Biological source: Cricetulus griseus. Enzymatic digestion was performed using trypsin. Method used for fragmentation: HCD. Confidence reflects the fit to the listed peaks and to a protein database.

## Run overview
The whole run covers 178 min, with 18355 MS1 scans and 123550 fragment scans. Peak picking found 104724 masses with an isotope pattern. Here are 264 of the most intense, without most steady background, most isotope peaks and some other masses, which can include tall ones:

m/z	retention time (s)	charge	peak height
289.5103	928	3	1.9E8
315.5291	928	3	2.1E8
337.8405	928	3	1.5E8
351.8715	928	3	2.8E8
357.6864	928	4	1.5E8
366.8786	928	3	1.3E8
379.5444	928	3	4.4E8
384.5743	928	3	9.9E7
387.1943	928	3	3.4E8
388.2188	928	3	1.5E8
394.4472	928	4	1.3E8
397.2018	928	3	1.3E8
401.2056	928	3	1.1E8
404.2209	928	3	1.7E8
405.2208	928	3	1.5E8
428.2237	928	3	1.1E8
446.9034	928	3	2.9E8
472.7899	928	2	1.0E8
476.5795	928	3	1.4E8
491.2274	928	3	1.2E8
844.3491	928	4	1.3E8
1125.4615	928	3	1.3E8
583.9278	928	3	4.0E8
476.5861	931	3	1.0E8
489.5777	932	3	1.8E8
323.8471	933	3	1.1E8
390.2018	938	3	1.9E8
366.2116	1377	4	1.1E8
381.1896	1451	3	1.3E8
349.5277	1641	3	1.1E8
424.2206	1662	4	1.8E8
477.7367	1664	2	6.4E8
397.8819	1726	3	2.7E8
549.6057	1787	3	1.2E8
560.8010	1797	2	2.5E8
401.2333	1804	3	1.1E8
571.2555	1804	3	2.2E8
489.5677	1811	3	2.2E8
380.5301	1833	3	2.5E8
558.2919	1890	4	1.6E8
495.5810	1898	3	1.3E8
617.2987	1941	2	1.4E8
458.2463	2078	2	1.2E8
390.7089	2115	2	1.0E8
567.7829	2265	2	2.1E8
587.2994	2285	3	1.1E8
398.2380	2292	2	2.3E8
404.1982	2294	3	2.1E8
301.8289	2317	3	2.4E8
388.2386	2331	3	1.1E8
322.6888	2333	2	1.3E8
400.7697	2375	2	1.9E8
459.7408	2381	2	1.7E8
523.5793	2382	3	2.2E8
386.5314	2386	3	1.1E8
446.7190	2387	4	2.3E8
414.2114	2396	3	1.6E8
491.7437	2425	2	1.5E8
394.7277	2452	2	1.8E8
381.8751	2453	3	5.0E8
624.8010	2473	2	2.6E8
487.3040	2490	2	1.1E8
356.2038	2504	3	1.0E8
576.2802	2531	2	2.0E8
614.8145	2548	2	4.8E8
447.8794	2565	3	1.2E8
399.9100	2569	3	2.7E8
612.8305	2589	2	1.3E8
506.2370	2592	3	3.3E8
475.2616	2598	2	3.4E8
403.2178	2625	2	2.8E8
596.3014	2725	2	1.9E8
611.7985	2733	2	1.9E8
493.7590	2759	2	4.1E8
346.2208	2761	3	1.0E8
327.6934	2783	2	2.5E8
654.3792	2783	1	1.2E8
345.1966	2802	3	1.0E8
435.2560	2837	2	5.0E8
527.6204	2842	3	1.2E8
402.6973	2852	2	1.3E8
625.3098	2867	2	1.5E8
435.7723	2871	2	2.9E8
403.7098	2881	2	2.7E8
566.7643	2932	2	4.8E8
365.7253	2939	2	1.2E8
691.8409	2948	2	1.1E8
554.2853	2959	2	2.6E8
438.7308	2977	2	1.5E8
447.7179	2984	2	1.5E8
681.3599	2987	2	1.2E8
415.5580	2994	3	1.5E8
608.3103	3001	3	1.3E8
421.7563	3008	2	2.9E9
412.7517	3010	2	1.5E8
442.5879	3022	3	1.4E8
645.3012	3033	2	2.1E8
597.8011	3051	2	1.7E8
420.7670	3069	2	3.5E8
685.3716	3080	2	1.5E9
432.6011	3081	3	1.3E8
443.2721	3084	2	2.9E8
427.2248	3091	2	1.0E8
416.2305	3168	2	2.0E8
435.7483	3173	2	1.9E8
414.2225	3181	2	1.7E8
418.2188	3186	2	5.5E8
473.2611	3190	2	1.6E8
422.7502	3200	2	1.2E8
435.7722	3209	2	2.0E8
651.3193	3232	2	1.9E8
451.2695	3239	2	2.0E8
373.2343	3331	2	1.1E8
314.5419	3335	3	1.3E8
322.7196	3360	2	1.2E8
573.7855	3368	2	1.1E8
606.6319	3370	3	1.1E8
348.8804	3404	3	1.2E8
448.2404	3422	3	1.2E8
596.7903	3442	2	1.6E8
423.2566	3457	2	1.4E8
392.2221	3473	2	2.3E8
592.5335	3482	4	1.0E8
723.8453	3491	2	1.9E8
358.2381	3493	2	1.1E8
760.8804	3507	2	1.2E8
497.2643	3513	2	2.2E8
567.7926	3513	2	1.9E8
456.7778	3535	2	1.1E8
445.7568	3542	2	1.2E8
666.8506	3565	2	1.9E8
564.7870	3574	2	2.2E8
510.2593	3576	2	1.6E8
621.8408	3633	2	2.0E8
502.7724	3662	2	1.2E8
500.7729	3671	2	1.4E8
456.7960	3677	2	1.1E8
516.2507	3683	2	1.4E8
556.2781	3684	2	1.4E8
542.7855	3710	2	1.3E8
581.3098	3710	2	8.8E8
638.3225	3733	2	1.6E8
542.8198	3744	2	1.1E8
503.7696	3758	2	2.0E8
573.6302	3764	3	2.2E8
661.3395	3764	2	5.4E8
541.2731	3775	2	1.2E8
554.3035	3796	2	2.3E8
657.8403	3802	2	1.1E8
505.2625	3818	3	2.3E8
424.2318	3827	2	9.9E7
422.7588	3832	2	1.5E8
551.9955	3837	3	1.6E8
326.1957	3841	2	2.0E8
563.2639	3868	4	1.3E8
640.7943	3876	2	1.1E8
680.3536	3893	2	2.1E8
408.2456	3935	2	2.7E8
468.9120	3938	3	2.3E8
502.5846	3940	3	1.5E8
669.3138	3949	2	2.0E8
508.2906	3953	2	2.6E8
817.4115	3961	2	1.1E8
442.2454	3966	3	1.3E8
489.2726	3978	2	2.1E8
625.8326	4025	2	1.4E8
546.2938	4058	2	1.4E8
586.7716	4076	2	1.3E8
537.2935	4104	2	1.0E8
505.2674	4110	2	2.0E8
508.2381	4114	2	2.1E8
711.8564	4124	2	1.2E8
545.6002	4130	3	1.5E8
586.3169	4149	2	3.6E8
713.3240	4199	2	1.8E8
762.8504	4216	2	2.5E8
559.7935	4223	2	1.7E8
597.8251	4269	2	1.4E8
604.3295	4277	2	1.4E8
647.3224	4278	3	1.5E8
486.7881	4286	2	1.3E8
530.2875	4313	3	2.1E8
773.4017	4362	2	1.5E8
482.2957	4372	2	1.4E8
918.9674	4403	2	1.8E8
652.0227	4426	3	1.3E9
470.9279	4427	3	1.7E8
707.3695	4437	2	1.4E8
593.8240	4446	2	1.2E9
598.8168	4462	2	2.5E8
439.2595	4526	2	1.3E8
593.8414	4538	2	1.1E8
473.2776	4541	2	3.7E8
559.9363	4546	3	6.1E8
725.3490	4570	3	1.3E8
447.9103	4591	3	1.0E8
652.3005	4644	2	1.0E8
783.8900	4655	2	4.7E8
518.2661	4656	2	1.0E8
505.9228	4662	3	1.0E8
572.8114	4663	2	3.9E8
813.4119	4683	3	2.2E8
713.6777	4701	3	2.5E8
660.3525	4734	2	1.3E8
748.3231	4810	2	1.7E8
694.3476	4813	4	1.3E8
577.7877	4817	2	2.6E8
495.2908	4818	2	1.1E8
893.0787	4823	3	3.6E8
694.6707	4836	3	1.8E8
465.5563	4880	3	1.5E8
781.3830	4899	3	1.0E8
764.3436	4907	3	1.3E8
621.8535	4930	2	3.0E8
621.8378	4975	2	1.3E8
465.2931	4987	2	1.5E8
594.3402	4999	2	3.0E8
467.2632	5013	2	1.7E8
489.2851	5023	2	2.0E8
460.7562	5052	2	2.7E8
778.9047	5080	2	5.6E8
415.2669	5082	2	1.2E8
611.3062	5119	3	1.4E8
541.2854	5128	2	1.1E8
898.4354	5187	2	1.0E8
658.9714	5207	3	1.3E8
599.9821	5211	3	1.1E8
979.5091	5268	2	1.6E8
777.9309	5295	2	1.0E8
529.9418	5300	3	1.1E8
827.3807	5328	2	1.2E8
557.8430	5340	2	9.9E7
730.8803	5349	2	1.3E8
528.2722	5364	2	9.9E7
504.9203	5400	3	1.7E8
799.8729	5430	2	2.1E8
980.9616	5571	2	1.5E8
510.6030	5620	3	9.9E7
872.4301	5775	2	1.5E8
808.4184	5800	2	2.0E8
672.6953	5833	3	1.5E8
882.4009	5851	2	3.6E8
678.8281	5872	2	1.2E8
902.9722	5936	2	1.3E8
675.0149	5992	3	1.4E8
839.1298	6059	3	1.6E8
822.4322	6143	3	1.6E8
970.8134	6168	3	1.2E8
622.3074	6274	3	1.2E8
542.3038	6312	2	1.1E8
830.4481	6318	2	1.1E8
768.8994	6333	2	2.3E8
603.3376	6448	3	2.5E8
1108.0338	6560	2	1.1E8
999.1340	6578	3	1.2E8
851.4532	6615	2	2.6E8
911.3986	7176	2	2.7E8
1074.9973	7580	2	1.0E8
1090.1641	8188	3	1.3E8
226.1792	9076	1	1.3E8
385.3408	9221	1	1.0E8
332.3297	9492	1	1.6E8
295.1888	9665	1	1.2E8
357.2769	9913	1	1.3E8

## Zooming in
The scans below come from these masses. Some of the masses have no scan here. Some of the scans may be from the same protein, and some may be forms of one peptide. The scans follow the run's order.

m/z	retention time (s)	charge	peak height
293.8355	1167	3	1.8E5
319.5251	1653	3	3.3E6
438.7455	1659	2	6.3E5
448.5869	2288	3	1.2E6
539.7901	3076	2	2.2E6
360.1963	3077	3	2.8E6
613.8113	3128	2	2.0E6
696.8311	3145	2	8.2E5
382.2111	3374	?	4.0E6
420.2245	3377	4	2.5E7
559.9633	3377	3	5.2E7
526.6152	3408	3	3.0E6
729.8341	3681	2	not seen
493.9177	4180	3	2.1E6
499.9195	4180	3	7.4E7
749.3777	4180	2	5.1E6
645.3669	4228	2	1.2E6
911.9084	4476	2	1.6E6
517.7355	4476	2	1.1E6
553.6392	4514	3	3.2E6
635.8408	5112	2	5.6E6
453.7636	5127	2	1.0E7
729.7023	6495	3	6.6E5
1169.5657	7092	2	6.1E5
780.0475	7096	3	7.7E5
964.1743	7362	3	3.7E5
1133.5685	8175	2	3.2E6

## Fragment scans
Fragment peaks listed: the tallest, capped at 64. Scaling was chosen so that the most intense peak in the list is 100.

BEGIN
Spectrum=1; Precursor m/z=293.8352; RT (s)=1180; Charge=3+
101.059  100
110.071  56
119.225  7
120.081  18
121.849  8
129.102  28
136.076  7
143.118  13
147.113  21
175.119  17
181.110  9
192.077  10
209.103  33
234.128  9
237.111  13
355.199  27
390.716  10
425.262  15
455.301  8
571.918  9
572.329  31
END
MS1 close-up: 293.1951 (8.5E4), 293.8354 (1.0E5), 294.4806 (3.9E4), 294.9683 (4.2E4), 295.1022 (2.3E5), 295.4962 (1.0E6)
First choice: VAHFIHR
Chance of being right: 0.99
Close rivals: none close
Fragment assignments: {"110.071": "immonium H", "120.081": "immonium F", "143.118": "a2", "175.119": "y1", "181.110": "internal AH-CO", "209.103": "internal AH", "355.199": "y5 2+", "390.716": "y6 2+", "425.262": "y3", "572.329": "y4"}

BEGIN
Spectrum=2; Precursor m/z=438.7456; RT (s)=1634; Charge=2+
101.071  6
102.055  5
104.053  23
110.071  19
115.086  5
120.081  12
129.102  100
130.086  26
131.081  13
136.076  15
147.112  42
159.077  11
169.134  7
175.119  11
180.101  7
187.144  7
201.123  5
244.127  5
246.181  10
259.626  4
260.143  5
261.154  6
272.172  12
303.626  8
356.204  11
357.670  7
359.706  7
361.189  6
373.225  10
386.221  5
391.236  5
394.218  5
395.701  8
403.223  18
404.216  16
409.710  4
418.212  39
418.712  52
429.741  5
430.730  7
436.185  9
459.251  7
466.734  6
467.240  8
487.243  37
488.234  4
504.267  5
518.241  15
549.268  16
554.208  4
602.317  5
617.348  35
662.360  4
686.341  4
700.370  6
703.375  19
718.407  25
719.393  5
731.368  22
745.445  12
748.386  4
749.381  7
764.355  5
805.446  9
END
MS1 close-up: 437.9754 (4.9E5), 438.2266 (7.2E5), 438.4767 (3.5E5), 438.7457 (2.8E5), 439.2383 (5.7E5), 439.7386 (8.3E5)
First choice: MKIEEVK
Chance of being right: 0.70
Close rivals: something else (prob. 0.30)
Fragment assignments: {"102.055": "immonium E", "104.053": "immonium M", "129.102": "y1-H2O", "130.086": "y1-NH3", "147.112": "y1", "244.127": "y4-NH3 2+", "246.181": "y2", "260.143": "b2", "356.204": "b3-NH3", "373.225": "b3", "429.741": "precursor-H2O 2+", "487.243": "y4-NH3", "504.267": "y4", "617.348": "y5", "745.445": "y6"}

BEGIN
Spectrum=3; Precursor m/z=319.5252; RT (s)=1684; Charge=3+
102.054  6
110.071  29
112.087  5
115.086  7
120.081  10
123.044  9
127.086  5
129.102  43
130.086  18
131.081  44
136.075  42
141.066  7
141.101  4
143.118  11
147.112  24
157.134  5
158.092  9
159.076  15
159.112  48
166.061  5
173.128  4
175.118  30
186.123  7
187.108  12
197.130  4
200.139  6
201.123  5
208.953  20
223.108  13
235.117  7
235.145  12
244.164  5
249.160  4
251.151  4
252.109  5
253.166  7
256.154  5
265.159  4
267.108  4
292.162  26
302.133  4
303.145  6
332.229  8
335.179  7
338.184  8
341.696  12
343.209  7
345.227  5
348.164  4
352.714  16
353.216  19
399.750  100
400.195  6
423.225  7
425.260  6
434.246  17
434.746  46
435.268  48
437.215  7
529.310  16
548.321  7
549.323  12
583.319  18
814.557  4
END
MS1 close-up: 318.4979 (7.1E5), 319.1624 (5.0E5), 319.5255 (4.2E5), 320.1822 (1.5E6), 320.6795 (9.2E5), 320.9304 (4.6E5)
First choice: SALRPSGLR
Chance of being right: 0.99
Close rivals: none close
Fragment assignments: {"112.087": "immonium R-NH3", "131.081": "a2", "141.066": "b2-H2O", "158.092": "y1-NH3", "159.076": "b2", "175.118": "y1", "244.164": "a3", "256.154": "y5-H2O 2+", "265.159": "y5 2+", "343.209": "y6 2+", "345.227": "y3", "399.750": "y7 2+", "435.268": "y8 2+", "529.310": "y5"}

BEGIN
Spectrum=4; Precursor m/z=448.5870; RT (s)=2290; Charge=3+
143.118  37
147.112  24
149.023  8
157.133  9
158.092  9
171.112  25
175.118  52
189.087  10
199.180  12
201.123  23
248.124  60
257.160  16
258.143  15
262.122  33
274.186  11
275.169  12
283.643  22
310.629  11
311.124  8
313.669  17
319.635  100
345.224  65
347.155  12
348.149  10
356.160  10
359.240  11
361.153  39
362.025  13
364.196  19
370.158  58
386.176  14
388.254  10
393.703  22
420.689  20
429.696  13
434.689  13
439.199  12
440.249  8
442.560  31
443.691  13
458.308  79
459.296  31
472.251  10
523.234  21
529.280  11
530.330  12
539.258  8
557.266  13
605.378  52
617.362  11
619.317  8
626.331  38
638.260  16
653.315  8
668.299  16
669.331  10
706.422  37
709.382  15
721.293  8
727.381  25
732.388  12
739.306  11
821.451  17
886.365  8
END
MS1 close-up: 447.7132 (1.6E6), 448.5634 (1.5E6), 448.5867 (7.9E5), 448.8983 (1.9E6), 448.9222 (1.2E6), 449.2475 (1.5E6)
First choice: LKELQDSAAIQK
Chance of being right: 0.90
Close rivals: none close
Fragment assignments: {"147.112": "y1", "257.160": "y2-H2O", "258.143": "y2-NH3", "275.169": "y2", "364.196": "b6 2+", "388.254": "y3", "459.296": "y4", "530.330": "y5", "617.362": "y6", "709.382": "b6-H2O", "732.388": "y7"}
Likely interfering peptide: NRDHDTFLAVR/3 at m/z 448.56, with y1 175.118, y2 274.186, y3 345.224, b3 386.176, y4 458.308, b4 523.234, y5 605.378, b5 638.260, y6 706.422, b6 739.306, y7 821.451

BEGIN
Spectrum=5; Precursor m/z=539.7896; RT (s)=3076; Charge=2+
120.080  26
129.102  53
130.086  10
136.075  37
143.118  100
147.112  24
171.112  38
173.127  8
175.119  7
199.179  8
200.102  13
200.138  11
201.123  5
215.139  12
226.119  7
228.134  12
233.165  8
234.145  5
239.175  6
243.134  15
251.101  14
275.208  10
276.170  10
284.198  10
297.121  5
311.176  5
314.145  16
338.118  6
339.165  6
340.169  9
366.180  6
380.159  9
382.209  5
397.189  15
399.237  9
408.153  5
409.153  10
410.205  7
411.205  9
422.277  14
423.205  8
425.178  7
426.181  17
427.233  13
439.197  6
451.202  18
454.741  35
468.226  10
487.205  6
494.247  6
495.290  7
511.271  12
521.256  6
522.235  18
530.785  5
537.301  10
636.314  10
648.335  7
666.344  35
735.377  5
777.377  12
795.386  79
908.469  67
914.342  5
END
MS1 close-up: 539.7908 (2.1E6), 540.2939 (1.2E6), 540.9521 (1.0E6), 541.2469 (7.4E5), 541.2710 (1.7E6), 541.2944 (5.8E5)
First choice: GLLEEDFKK
Chance of being right: 0.99
Close rivals: none close
Fragment assignments: {"120.080": "immonium F", "129.102": "y1-H2O", "130.086": "y1-NH3", "143.118": "a2", "147.112": "y1", "171.112": "b2", "215.139": "internal LE-CO", "243.134": "internal LE", "275.208": "y2", "276.170": "internal FK", "284.198": "b3", "422.277": "y3", "454.741": "y7 2+", "487.205": "internal LEED", "530.785": "precursor-H2O 2+", "537.301": "y4", "648.335": "y5-H2O", "666.344": "y5", "777.377": "y6-H2O", "795.386": "y6", "908.469": "y7"}

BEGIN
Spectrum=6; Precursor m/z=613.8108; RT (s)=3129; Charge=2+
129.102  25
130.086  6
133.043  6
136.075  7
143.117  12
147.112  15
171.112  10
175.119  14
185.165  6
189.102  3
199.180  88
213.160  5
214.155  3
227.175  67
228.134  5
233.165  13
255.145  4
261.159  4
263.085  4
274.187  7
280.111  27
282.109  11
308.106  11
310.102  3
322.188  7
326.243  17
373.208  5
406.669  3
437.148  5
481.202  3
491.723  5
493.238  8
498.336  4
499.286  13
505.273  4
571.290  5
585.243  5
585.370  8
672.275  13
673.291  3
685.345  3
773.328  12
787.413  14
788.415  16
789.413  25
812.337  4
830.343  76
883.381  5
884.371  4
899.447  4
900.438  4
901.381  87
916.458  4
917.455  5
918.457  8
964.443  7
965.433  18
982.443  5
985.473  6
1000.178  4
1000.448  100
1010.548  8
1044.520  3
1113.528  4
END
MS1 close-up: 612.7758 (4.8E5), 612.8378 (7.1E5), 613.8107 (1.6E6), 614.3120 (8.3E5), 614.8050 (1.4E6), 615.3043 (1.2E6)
First choice: LIVAGTSC[Carbamidomethyl]YSR
Chance of being right: 0.99
Close rivals: none close
Fragment assignments: {"133.043": "immonium C(cam)", "136.075": "immonium Y", "143.117": "internal VA-CO", "171.112": "internal VA", "175.119": "y1", "185.165": "internal IV-CO", "199.180": "a2", "213.160": "internal IV", "227.175": "b2", "228.134": "internal VAG", "326.243": "b3", "406.669": "y7-H2O 2+", "491.723": "y9-H2O 2+", "585.243": "y4", "672.275": "y5", "773.328": "y6", "812.337": "y7-H2O", "830.343": "y7", "901.381": "y8", "982.443": "y9-H2O", "1000.448": "y9", "1113.528": "y10"}

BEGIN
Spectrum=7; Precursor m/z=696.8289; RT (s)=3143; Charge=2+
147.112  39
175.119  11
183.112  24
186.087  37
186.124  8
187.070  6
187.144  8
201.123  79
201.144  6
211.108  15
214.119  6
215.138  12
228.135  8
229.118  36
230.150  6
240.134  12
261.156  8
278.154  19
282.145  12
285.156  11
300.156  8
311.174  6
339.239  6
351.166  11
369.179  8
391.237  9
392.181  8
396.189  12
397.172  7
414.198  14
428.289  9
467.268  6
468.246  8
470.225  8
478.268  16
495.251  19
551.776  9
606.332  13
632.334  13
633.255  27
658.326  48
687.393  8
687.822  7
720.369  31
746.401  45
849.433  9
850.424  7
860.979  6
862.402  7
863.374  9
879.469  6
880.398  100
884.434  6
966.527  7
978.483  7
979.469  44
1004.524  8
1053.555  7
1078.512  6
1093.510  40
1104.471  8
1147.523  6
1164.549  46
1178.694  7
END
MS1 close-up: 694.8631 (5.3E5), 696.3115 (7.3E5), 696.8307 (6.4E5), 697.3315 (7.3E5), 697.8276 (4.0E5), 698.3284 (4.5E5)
First choice: EVANVC[Carbamidomethyl]NQSLMK
Chance of being right: 0.99
Close rivals: none close
Fragment assignments: {"147.112": "y1", "186.087": "internal AN", "186.124": "internal NV-CO", "201.123": "a2", "211.108": "b2-H2O", "214.119": "internal NV", "229.118": "b2", "278.154": "y2", "282.145": "b3-H2O", "285.156": "internal VAN", "300.156": "b3", "391.237": "y3", "396.189": "b4-H2O", "397.172": "b4-NH3", "414.198": "b4", "478.268": "y4", "495.251": "b5-H2O", "606.332": "y5", "687.822": "precursor-H2O 2+", "720.369": "y6", "863.374": "y7-NH3", "880.398": "y7", "979.469": "y8", "1093.510": "y9", "1147.523": "y10-NH3", "1164.549": "y10"}

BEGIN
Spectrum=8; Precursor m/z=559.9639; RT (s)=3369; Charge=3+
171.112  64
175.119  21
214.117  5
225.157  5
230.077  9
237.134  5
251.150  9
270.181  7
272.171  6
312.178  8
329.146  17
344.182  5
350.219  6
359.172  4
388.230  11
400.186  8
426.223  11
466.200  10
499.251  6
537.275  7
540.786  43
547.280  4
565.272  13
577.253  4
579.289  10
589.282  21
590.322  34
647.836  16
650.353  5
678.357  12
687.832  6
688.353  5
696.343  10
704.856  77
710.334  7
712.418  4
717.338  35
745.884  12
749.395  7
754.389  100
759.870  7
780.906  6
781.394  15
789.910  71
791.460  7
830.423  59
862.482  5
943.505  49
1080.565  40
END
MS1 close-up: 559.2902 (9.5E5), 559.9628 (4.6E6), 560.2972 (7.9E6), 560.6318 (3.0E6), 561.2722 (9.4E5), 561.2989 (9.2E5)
First choice: VAVNDVHLLQYNHR
Chance of being right: 0.99
Close rivals: none close
Fragment assignments: {"171.112": "b2", "175.119": "y1", "214.117": "internal VN", "230.077": "internal ND", "237.134": "internal VH", "251.150": "internal HL", "270.181": "b3", "312.178": "y2", "329.146": "internal VND", "350.219": "internal VHL", "359.172": "y5 2+", "426.223": "y3", "466.200": "internal NDVH", "499.251": "b5", "540.786": "y8 2+", "589.282": "y4", "590.322": "y9 2+", "647.836": "y10 2+", "696.343": "y11-NH3 2+", "704.856": "y11 2+", "717.338": "y5", "745.884": "y12-NH3 2+", "754.389": "y12 2+", "780.906": "y13-H2O 2+", "781.394": "y13-NH3 2+", "789.910": "y13 2+", "830.423": "y6", "943.505": "y7", "1080.565": "y8"}

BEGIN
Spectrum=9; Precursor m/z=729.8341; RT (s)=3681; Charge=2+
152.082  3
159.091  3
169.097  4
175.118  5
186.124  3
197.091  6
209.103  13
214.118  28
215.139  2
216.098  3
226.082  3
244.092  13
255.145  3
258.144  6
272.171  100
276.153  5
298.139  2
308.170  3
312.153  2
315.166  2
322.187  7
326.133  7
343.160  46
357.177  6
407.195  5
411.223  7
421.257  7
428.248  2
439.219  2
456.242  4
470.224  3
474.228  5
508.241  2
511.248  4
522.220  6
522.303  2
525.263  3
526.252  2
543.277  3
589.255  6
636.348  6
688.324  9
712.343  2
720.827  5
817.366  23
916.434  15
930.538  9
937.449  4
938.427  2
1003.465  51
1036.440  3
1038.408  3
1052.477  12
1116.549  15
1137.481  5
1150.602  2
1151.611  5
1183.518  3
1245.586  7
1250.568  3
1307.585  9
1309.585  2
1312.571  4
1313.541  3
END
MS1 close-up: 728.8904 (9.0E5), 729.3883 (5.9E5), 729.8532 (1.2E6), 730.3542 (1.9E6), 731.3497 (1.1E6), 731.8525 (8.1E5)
First choice: unknown
Seems to contain ions of: VNEISVEVDSDPR/2 at m/z 729.85, with y1 175.118, b2 214.118, y2 272.171, b3 343.160, b4 456.242, y4 474.228, b5 543.277, y5 589.255, y6 688.324, y7 817.366, y8 916.434, y9 1003.465, y10 1116.549

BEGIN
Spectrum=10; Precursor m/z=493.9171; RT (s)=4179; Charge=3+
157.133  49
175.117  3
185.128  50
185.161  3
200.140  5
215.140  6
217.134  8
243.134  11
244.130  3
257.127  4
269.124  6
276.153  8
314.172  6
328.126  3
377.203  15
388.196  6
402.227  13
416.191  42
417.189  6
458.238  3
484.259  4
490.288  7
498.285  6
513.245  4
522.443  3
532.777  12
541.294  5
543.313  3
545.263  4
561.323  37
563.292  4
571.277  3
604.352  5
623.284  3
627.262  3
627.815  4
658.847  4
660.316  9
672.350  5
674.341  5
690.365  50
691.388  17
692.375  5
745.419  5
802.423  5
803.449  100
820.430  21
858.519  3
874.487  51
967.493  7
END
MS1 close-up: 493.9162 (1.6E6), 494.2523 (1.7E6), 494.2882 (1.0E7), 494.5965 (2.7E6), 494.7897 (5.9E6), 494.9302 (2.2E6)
First choice: QS[Dehydrated]AFPFESGRPFK
Chance of being right: 0.85
Close rivals: something else (prob. 0.15)
Fragment assignments: {"269.124": "b3", "388.196": "a4", "416.191": "b4", "484.259": "y8 2+", "513.245": "b5", "532.777": "y9 2+", "545.263": "b10 2+", "604.352": "y5", "660.316": "b6", "691.388": "y6", "802.423": "y7-H2O", "820.430": "y7", "967.493": "y8"}

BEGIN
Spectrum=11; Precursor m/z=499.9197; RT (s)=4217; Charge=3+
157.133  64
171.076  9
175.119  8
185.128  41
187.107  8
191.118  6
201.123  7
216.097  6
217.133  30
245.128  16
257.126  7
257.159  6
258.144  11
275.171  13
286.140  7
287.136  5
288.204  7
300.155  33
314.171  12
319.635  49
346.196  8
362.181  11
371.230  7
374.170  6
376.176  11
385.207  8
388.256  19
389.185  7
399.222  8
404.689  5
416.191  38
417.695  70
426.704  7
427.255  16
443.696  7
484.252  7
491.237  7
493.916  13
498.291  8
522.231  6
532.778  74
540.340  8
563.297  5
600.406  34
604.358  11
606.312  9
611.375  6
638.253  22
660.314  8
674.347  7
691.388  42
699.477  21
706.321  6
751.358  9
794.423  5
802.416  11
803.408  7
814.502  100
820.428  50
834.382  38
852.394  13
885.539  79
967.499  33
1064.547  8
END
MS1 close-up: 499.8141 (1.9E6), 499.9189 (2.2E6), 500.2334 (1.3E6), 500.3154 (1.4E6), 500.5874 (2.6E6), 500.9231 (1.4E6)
Compared with scan 10, this peptide measures about 18.01 Da heavier. Shared peaks include scan 10's y5, y6, y7, y8, y8 2+ and y9 2+. Shifted by that mass: scan 10's b3 to 287.136.
First choice: QSAFPFESGRPFK
Chance of being right: 0.99
Close rivals: none close
Fragment assignments: {"216.097": "b2", "287.136": "b3", "346.196": "y6 2+", "374.170": "internal PFE", "416.191": "b4-H2O", "484.252": "y8 2+", "493.916": "precursor-H2O 3+", "532.778": "y9 2+", "604.358": "y5", "606.312": "y10 2+", "660.314": "b6-H2O", "691.388": "y6", "802.416": "y7-H2O", "803.408": "y7-NH3", "820.428": "y7", "967.499": "y8", "1064.547": "y9"}
Likely interfering peptide: IADVVLLQK/2 at m/z 499.81, with b2 185.128, y2 275.171, b3 300.155, y3 388.256, b4 399.222, b5 498.291, y5 600.406, b6 611.375, y6 699.477, y7 814.502, y8 885.539

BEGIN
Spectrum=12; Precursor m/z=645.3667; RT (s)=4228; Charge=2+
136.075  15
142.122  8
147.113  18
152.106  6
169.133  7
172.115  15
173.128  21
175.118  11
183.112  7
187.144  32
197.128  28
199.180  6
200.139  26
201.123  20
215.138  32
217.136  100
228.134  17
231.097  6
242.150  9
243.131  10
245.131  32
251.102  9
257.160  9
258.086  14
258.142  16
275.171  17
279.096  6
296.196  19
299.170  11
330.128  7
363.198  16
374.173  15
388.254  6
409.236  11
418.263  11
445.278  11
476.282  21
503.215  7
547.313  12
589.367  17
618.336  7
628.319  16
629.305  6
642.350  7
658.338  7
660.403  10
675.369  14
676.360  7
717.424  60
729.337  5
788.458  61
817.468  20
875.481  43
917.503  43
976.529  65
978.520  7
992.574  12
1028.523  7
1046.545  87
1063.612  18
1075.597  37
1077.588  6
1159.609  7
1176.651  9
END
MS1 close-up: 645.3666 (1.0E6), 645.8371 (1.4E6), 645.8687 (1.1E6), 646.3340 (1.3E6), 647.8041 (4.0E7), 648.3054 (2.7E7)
First choice: LTVTSLQETGLK
Chance of being right: 0.99
Close rivals: none close
Fragment assignments: {"147.113": "y1", "187.144": "a2", "197.128": "b2-H2O", "215.138": "b2", "296.196": "b3-H2O", "418.263": "y4", "547.313": "y5", "658.338": "y6-NH3", "675.369": "y6", "788.458": "y7", "875.481": "y8", "976.529": "y9", "1075.597": "y10", "1159.609": "y11-NH3", "1176.651": "y11"}

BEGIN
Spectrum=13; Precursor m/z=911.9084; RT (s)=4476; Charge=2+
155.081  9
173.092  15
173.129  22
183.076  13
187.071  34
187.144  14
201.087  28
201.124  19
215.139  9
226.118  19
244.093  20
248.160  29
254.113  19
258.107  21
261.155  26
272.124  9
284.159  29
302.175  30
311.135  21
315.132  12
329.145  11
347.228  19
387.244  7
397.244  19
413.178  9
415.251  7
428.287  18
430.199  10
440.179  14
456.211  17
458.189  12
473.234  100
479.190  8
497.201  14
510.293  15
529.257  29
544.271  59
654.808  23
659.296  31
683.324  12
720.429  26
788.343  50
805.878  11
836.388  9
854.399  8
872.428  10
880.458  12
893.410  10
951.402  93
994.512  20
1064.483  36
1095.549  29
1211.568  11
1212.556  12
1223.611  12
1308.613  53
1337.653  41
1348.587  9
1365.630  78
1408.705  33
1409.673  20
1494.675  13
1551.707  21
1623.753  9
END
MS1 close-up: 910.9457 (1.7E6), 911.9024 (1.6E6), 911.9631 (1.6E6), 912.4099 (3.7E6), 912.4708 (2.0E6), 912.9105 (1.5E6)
First choice: EAAGEGPFLYEDAPDNK
Chance of being right: 0.99
Close rivals: none close
Fragment assignments: {"155.081": "internal GP", "173.092": "a2", "183.076": "b2-H2O", "187.071": "internal GE", "201.087": "b2", "244.093": "internal GEG", "254.113": "b3-H2O", "258.107": "internal AGE", "261.155": "y2", "272.124": "b3", "311.135": "b4-H2O", "315.132": "internal AGEG", "329.145": "b4", "440.179": "b5-H2O", "456.211": "y4-NH3", "458.189": "b5", "473.234": "y4", "497.201": "b6-H2O", "544.271": "y5", "654.808": "y11 2+", "659.296": "y6", "683.324": "y12 2+", "788.343": "y7", "854.399": "b9-H2O", "872.428": "b9", "951.402": "y8", "1064.483": "y9", "1211.568": "y10", "1308.613": "y11", "1348.587": "y12-NH3", "1365.630": "y12", "1494.675": "y13", "1551.707": "y14"}

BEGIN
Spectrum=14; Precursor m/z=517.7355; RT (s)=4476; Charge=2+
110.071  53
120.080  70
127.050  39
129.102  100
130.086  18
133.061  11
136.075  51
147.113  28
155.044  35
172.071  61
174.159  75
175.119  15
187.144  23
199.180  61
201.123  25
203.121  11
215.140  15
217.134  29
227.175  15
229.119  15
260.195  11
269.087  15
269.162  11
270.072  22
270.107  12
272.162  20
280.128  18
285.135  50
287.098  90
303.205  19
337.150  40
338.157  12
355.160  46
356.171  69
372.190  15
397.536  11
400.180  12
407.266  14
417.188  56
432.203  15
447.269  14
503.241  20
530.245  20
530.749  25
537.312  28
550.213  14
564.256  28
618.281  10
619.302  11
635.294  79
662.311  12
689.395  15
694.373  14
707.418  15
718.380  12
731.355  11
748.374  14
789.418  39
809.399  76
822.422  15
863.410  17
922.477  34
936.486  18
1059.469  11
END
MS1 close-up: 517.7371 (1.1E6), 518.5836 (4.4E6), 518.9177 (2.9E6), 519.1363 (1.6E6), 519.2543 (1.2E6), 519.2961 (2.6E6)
First choice: GNDIAFHFN
Chance of being right: 0.99
Close rivals: none close
Fragment assignments: {"110.071": "immonium H", "120.080": "immonium F", "133.061": "y1", "155.044": "b2-NH3", "172.071": "b2", "269.087": "b3-H2O", "270.072": "b3-NH3", "280.128": "y2", "287.098": "b3", "356.171": "internal AFH", "372.190": "a4", "400.180": "b4", "417.188": "y3", "432.203": "y7 2+", "503.241": "internal AFHF", "564.256": "y4", "618.281": "b6", "635.294": "y5", "731.355": "y6-NH3", "748.374": "y6", "863.410": "y7"}

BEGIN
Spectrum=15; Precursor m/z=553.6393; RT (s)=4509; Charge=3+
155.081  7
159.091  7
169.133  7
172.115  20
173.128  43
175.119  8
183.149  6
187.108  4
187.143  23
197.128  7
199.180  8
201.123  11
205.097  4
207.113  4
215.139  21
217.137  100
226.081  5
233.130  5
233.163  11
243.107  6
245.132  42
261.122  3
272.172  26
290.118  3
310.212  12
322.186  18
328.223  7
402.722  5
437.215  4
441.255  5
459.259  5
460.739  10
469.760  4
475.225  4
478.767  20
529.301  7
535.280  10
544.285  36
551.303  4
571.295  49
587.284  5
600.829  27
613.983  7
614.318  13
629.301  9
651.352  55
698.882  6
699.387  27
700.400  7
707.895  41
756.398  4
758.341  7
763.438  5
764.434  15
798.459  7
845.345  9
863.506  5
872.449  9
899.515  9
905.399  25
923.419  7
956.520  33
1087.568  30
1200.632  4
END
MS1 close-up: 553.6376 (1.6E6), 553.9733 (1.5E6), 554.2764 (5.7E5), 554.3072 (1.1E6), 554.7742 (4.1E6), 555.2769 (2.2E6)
First choice: MLITIMGTVKPNANR
Chance of being right: 0.99
Close rivals: none close
Fragment assignments: {"173.128": "internal TV-CO", "175.119": "y1", "187.143": "internal IT-CO", "197.128": "internal IT-H2O", "201.123": "internal TV", "215.139": "internal IT", "217.137": "a2", "245.132": "b2", "290.118": "internal MGT", "310.212": "internal LIT-H2O", "328.223": "internal LIT", "441.255": "b4-H2O", "459.259": "b4", "469.760": "y9-H2O 2+", "478.767": "y9 2+", "535.280": "y10-H2O 2+", "544.285": "y10 2+", "571.295": "y5", "600.829": "y11 2+", "651.352": "y12 2+", "698.882": "y13-H2O 2+", "699.387": "y6", "707.895": "y13 2+", "764.434": "y14 2+", "798.459": "y7", "899.515": "y8", "956.520": "y9", "1087.568": "y10"}

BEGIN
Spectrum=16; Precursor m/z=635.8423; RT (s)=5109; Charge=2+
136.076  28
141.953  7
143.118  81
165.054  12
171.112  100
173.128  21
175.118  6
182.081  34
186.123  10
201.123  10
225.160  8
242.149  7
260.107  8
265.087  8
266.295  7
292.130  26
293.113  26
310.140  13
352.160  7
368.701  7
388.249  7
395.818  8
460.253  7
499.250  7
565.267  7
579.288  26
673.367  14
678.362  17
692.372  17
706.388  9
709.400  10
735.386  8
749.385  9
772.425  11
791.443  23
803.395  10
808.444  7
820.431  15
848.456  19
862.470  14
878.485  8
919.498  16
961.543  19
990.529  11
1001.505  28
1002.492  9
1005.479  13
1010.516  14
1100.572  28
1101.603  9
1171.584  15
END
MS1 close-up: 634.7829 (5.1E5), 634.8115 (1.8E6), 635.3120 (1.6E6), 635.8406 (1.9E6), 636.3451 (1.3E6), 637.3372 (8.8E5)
Against scan 8, this peptide measures about 407.20 Da lighter. The peaks in common include scan 8's b2 and b5. Shifted by that mass: that scan's y4 to 182.081 (y1 here), y5 to 310.140 (y2 here), y8 to 673.367 (y5 here).
First choice: VAVNDVHLLQY
Chance of being right: 0.99
Close rivals: none close
Fragment assignments: {"136.076": "immonium Y", "143.118": "a2", "171.112": "b2", "182.081": "y1", "242.149": "internal LQ", "292.130": "y2-H2O", "293.113": "y2-NH3", "310.140": "y2", "352.160": "internal DVH", "499.250": "b5", "673.367": "y5", "735.386": "b7", "772.425": "y6", "848.456": "b8", "961.543": "b9", "1001.505": "y8", "1100.572": "y9"}

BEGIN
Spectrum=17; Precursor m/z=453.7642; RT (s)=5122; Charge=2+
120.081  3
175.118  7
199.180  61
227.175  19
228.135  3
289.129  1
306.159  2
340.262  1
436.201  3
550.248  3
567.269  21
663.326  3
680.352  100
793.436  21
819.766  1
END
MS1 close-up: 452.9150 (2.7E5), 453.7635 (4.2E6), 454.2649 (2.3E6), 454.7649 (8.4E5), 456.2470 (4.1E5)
First choice: IILNFMR
Chance of being right: 0.99
Close rivals: none close
Fragment assignments: {"120.081": "immonium F", "175.118": "y1", "199.180": "a2", "227.175": "b2", "228.135": "internal LN", "289.129": "y2-NH3", "306.159": "y2", "340.262": "b3", "436.201": "y3-NH3", "550.248": "y4-NH3", "567.269": "y4", "663.326": "y5-NH3", "680.352": "y5", "793.436": "y6"}

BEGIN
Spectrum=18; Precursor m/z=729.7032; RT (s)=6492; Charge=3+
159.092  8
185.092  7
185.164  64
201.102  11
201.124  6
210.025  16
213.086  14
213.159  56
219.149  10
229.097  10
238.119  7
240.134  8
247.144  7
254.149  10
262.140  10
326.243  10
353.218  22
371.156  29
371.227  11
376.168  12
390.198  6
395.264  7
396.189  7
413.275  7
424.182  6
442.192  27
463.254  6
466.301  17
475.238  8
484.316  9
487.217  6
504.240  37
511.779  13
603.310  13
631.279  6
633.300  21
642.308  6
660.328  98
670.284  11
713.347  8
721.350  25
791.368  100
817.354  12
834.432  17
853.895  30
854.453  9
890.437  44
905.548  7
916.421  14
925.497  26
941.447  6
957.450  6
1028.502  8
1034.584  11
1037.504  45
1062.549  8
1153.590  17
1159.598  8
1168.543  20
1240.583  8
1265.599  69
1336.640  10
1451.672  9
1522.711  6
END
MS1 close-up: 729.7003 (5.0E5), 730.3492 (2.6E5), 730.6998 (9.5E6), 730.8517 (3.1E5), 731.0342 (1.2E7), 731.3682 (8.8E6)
First choice: GLDWVKEEAPDILCLQETK
Chance of being right: 0.70
Close rivals: something else (prob. 0.30)
Fragment assignments: {"159.092": "immonium W", "721.350": "y6", "834.432": "y7", "957.450": "b8", "1028.502": "b9", "1062.549": "y9", "1159.598": "y10", "1240.583": "b11", "1336.640": "b12-NH3"}

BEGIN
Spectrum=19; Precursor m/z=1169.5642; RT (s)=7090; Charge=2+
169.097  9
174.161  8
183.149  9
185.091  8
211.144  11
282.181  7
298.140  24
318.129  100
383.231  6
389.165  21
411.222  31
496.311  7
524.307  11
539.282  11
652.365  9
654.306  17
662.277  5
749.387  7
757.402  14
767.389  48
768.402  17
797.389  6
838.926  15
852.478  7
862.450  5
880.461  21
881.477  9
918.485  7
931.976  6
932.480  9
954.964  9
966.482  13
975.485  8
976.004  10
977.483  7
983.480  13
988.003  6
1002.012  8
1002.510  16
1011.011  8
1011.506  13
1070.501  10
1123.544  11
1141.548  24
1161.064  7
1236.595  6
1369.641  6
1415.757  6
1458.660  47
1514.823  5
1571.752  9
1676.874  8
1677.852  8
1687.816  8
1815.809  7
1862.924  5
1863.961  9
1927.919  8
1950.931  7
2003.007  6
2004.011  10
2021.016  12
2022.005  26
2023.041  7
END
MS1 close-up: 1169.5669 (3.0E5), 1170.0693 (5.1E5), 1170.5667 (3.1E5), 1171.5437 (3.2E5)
First choice: LPAELQDLPGLTHQYWSAPSD
Chance of being right: 0.99
Close rivals: none close
Fragment assignments: {"169.097": "internal PA", "183.149": "a2", "185.091": "internal PS", "211.144": "b2", "282.181": "b3", "298.140": "internal PAE", "318.129": "y3", "383.231": "a4", "389.165": "y4", "411.222": "b4", "496.311": "a5", "524.307": "b5", "539.282": "internal PAELQ", "652.365": "b6", "654.306": "internal PAELQD", "662.277": "y6", "749.387": "b7-H2O", "757.402": "b14 2+", "767.389": "b7", "838.926": "b15 2+", "852.478": "a8", "862.450": "b8-H2O", "880.461": "b8", "931.976": "b16 2+", "932.480": "b16 2+ M+1", "966.482": "b17-H2O 2+", "975.485": "b17 2+", "1002.012": "b18-H2O 2+", "1002.510": "b18-NH3 2+", "1011.011": "b18 2+", "1011.506": "b18 2+ M+1", "1161.064": "precursor-NH3 2+", "1458.660": "y13", "1571.752": "y14", "1676.874": "b15", "1862.924": "b16", "1927.919": "y17", "2003.007": "b18-H2O", "2004.011": "b18-NH3", "2021.016": "b18", "2022.005": "b18 M+1"}

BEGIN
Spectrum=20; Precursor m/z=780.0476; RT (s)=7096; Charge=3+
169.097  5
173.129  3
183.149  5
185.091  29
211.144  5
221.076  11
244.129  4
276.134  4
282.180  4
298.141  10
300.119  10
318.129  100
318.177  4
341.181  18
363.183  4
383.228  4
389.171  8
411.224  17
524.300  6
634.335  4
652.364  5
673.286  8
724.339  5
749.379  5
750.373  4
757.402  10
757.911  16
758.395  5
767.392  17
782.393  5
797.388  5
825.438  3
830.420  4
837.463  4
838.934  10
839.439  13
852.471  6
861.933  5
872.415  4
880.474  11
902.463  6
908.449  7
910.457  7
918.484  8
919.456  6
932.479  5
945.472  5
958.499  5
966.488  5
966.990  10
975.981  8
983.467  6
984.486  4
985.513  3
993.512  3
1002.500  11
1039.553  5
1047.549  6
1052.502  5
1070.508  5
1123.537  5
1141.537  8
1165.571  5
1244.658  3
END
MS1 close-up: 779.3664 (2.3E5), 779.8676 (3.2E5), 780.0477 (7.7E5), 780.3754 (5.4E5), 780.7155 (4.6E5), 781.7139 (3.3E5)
The same neutral mass as scan 19, at another charge and at about the same time. Recurring here: that scan's b3, b4, b6, b7, b8, b14 2+, b15 2+ and y3.
First choice: LPAELQDLPGLTHQYWSAPSD
Chance of being right: 0.99
Close rivals: none close
Fragment assignments: {"169.097": "internal PA", "183.149": "a2", "185.091": "internal PS", "211.144": "b2", "221.076": "y2", "282.180": "b3", "298.141": "internal PAE", "300.119": "y3-H2O", "318.129": "y3", "383.228": "a4", "411.224": "b4", "652.364": "b6", "749.379": "b7-H2O", "750.373": "b7-NH3", "757.402": "b14 2+", "767.392": "b7", "830.420": "b15-NH3 2+", "838.934": "b15 2+", "839.439": "b15 2+ M+1", "880.474": "b8", "966.488": "b17-H2O 2+", "966.990": "b17-H2O 2+ M+1", "1002.500": "b18-NH3 2+"}

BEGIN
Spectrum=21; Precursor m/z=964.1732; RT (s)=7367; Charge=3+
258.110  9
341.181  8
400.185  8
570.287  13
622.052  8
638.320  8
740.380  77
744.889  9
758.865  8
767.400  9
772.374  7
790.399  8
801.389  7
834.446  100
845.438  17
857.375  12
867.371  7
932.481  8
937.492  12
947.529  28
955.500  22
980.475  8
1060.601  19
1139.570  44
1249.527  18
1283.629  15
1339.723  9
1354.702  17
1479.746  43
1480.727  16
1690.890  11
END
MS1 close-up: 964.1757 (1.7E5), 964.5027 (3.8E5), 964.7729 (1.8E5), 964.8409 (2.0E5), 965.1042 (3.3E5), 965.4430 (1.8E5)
First choice: YQDLLISSPALPLPVGSPSSQPEPLER
Chance of being right: 0.90
Close rivals: none close
Fragment assignments: {"341.181": "internal PVGS", "400.185": "internal PSSQ", "570.287": "y10 2+", "740.380": "y6", "845.438": "y16 2+", "937.492": "y18 2+", "955.500": "y8", "1139.570": "y10", "1283.629": "y12", "1479.746": "y14"}

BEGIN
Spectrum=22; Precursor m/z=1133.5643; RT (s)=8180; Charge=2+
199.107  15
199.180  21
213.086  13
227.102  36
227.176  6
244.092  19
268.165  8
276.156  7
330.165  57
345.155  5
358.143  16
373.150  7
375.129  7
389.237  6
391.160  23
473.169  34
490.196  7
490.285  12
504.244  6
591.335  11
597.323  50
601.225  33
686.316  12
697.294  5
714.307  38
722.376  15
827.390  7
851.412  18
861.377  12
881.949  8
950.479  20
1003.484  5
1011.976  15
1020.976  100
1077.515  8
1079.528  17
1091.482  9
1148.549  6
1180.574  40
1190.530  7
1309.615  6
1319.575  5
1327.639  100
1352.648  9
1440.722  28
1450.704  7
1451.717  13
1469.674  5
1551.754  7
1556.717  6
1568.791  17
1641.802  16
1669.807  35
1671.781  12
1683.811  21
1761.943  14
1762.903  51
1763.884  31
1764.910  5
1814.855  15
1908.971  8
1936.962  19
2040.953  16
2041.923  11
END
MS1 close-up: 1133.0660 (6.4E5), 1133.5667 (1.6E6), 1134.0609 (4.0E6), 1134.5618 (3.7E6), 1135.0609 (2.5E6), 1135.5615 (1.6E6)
First choice: TLREDVESFASSFSLPGLPDV
Chance of being right: 0.90
Close rivals: none close
Fragment assignments: {"330.165": "y3", "597.323": "y6", "1077.515": "b9", "1148.549": "b10", "1469.674": "b13", "1556.717": "b14", "1641.802": "a15", "1669.807": "b15", "1908.971": "a18", "1936.962": "b18"}
Likely interfering peptide: LIPEMDQIFTEVEMTTLEK/2 at m/z 1134.06, with b2 227.176, y2 276.156, y3 389.237, y4 490.285, y5 591.335, y6 722.376, b7 827.390, y7 851.412, y8 950.479, y9 1079.528, y10 1180.574, y11 1327.639, y12 1440.722, y13 1568.791, y14 1683.811, y15 1814.855, y17 2040.953

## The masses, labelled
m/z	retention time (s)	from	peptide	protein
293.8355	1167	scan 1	VAHFIHR	Serine hydroxymethyltransferase (A0A8C2MT29)
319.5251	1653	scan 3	SALRPSGLR	Serine hydroxymethyltransferase (A0A8C2MT29)
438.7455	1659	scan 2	MKIEEVK (uncertain)	Ruvbl1, if the peptide is right
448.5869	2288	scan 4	LKELQDSAAIQK	Abhd6
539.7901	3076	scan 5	GLLEEDFKK	Serine hydroxymethyltransferase (A0A8C2MT29)
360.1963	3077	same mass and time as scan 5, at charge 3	GLLEEDFKK	Serine hydroxymethyltransferase (A0A8C2MT29)
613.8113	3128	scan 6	LIVAGTSC[Carbamidomethyl]YSR	Serine hydroxymethyltransferase (A0A8C2MT29)
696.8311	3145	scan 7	EVANVC[Carbamidomethyl]NQSLMK	Vac14
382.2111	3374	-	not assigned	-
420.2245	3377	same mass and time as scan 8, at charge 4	VAVNDVHLLQYNHR	Lgals3
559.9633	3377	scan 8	VAVNDVHLLQYNHR	Lgals3
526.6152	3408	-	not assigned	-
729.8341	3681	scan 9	not assigned	-
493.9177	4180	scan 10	QS[Dehydrated]AFPFESGRPFK	Lgals3
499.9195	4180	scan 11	QSAFPFESGRPFK	Lgals3
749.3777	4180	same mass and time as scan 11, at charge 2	QSAFPFESGRPFK	Lgals3
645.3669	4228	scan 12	LTVTSLQETGLK	Filamin-C isoform 3 (A0A061IKT3)
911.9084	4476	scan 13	EAAGEGPFLYEDAPDNK	APE
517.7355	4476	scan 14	GNDIAFHFN	Lgals3
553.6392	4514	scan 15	MLITIMGTVKPNANR	Lgals3
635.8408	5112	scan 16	VAVNDVHLLQY	Lgals3
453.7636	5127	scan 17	IILNFMR	Lgals3
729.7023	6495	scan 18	GLDWVKEEAPDILCLQETK (uncertain)	APE, if the peptide is right
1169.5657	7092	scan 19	LPAELQDLPGLTHQYWSAPSD	APE
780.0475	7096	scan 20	LPAELQDLPGLTHQYWSAPSD	APE
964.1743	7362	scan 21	YQDLLISSPALPLPVGSPSSQPEPLER	DPH2
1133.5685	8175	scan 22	TLREDVESFASSFSLPGLPDV	Serine hydroxymethyltransferase (A0A8C2MT29)

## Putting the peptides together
- Scans 1, 3, 5, 6 and 22: 5 peptides of Serine hydroxymethyltransferase (A0A8C2MT29). These scans cover residues 192-202, 389-397, 407-422 and 459-479 of its 479 residues.
- Scans 8, 10, 11, 14, 15, 16 and 17: 6 peptides of Galectin (Lgals3, A0A8C2MX39). These scans cover residues 141-171, 198-210 and 222-235 of its 261 residues.
- Scans 13, 19 and 20: 2 peptides of DNA repair nuclease/redox regulator APEX1 (APE, Q9Z2J2). These scans cover residues 35-51 and 103-123 of its 317 residues. Scan 18 may belong here too.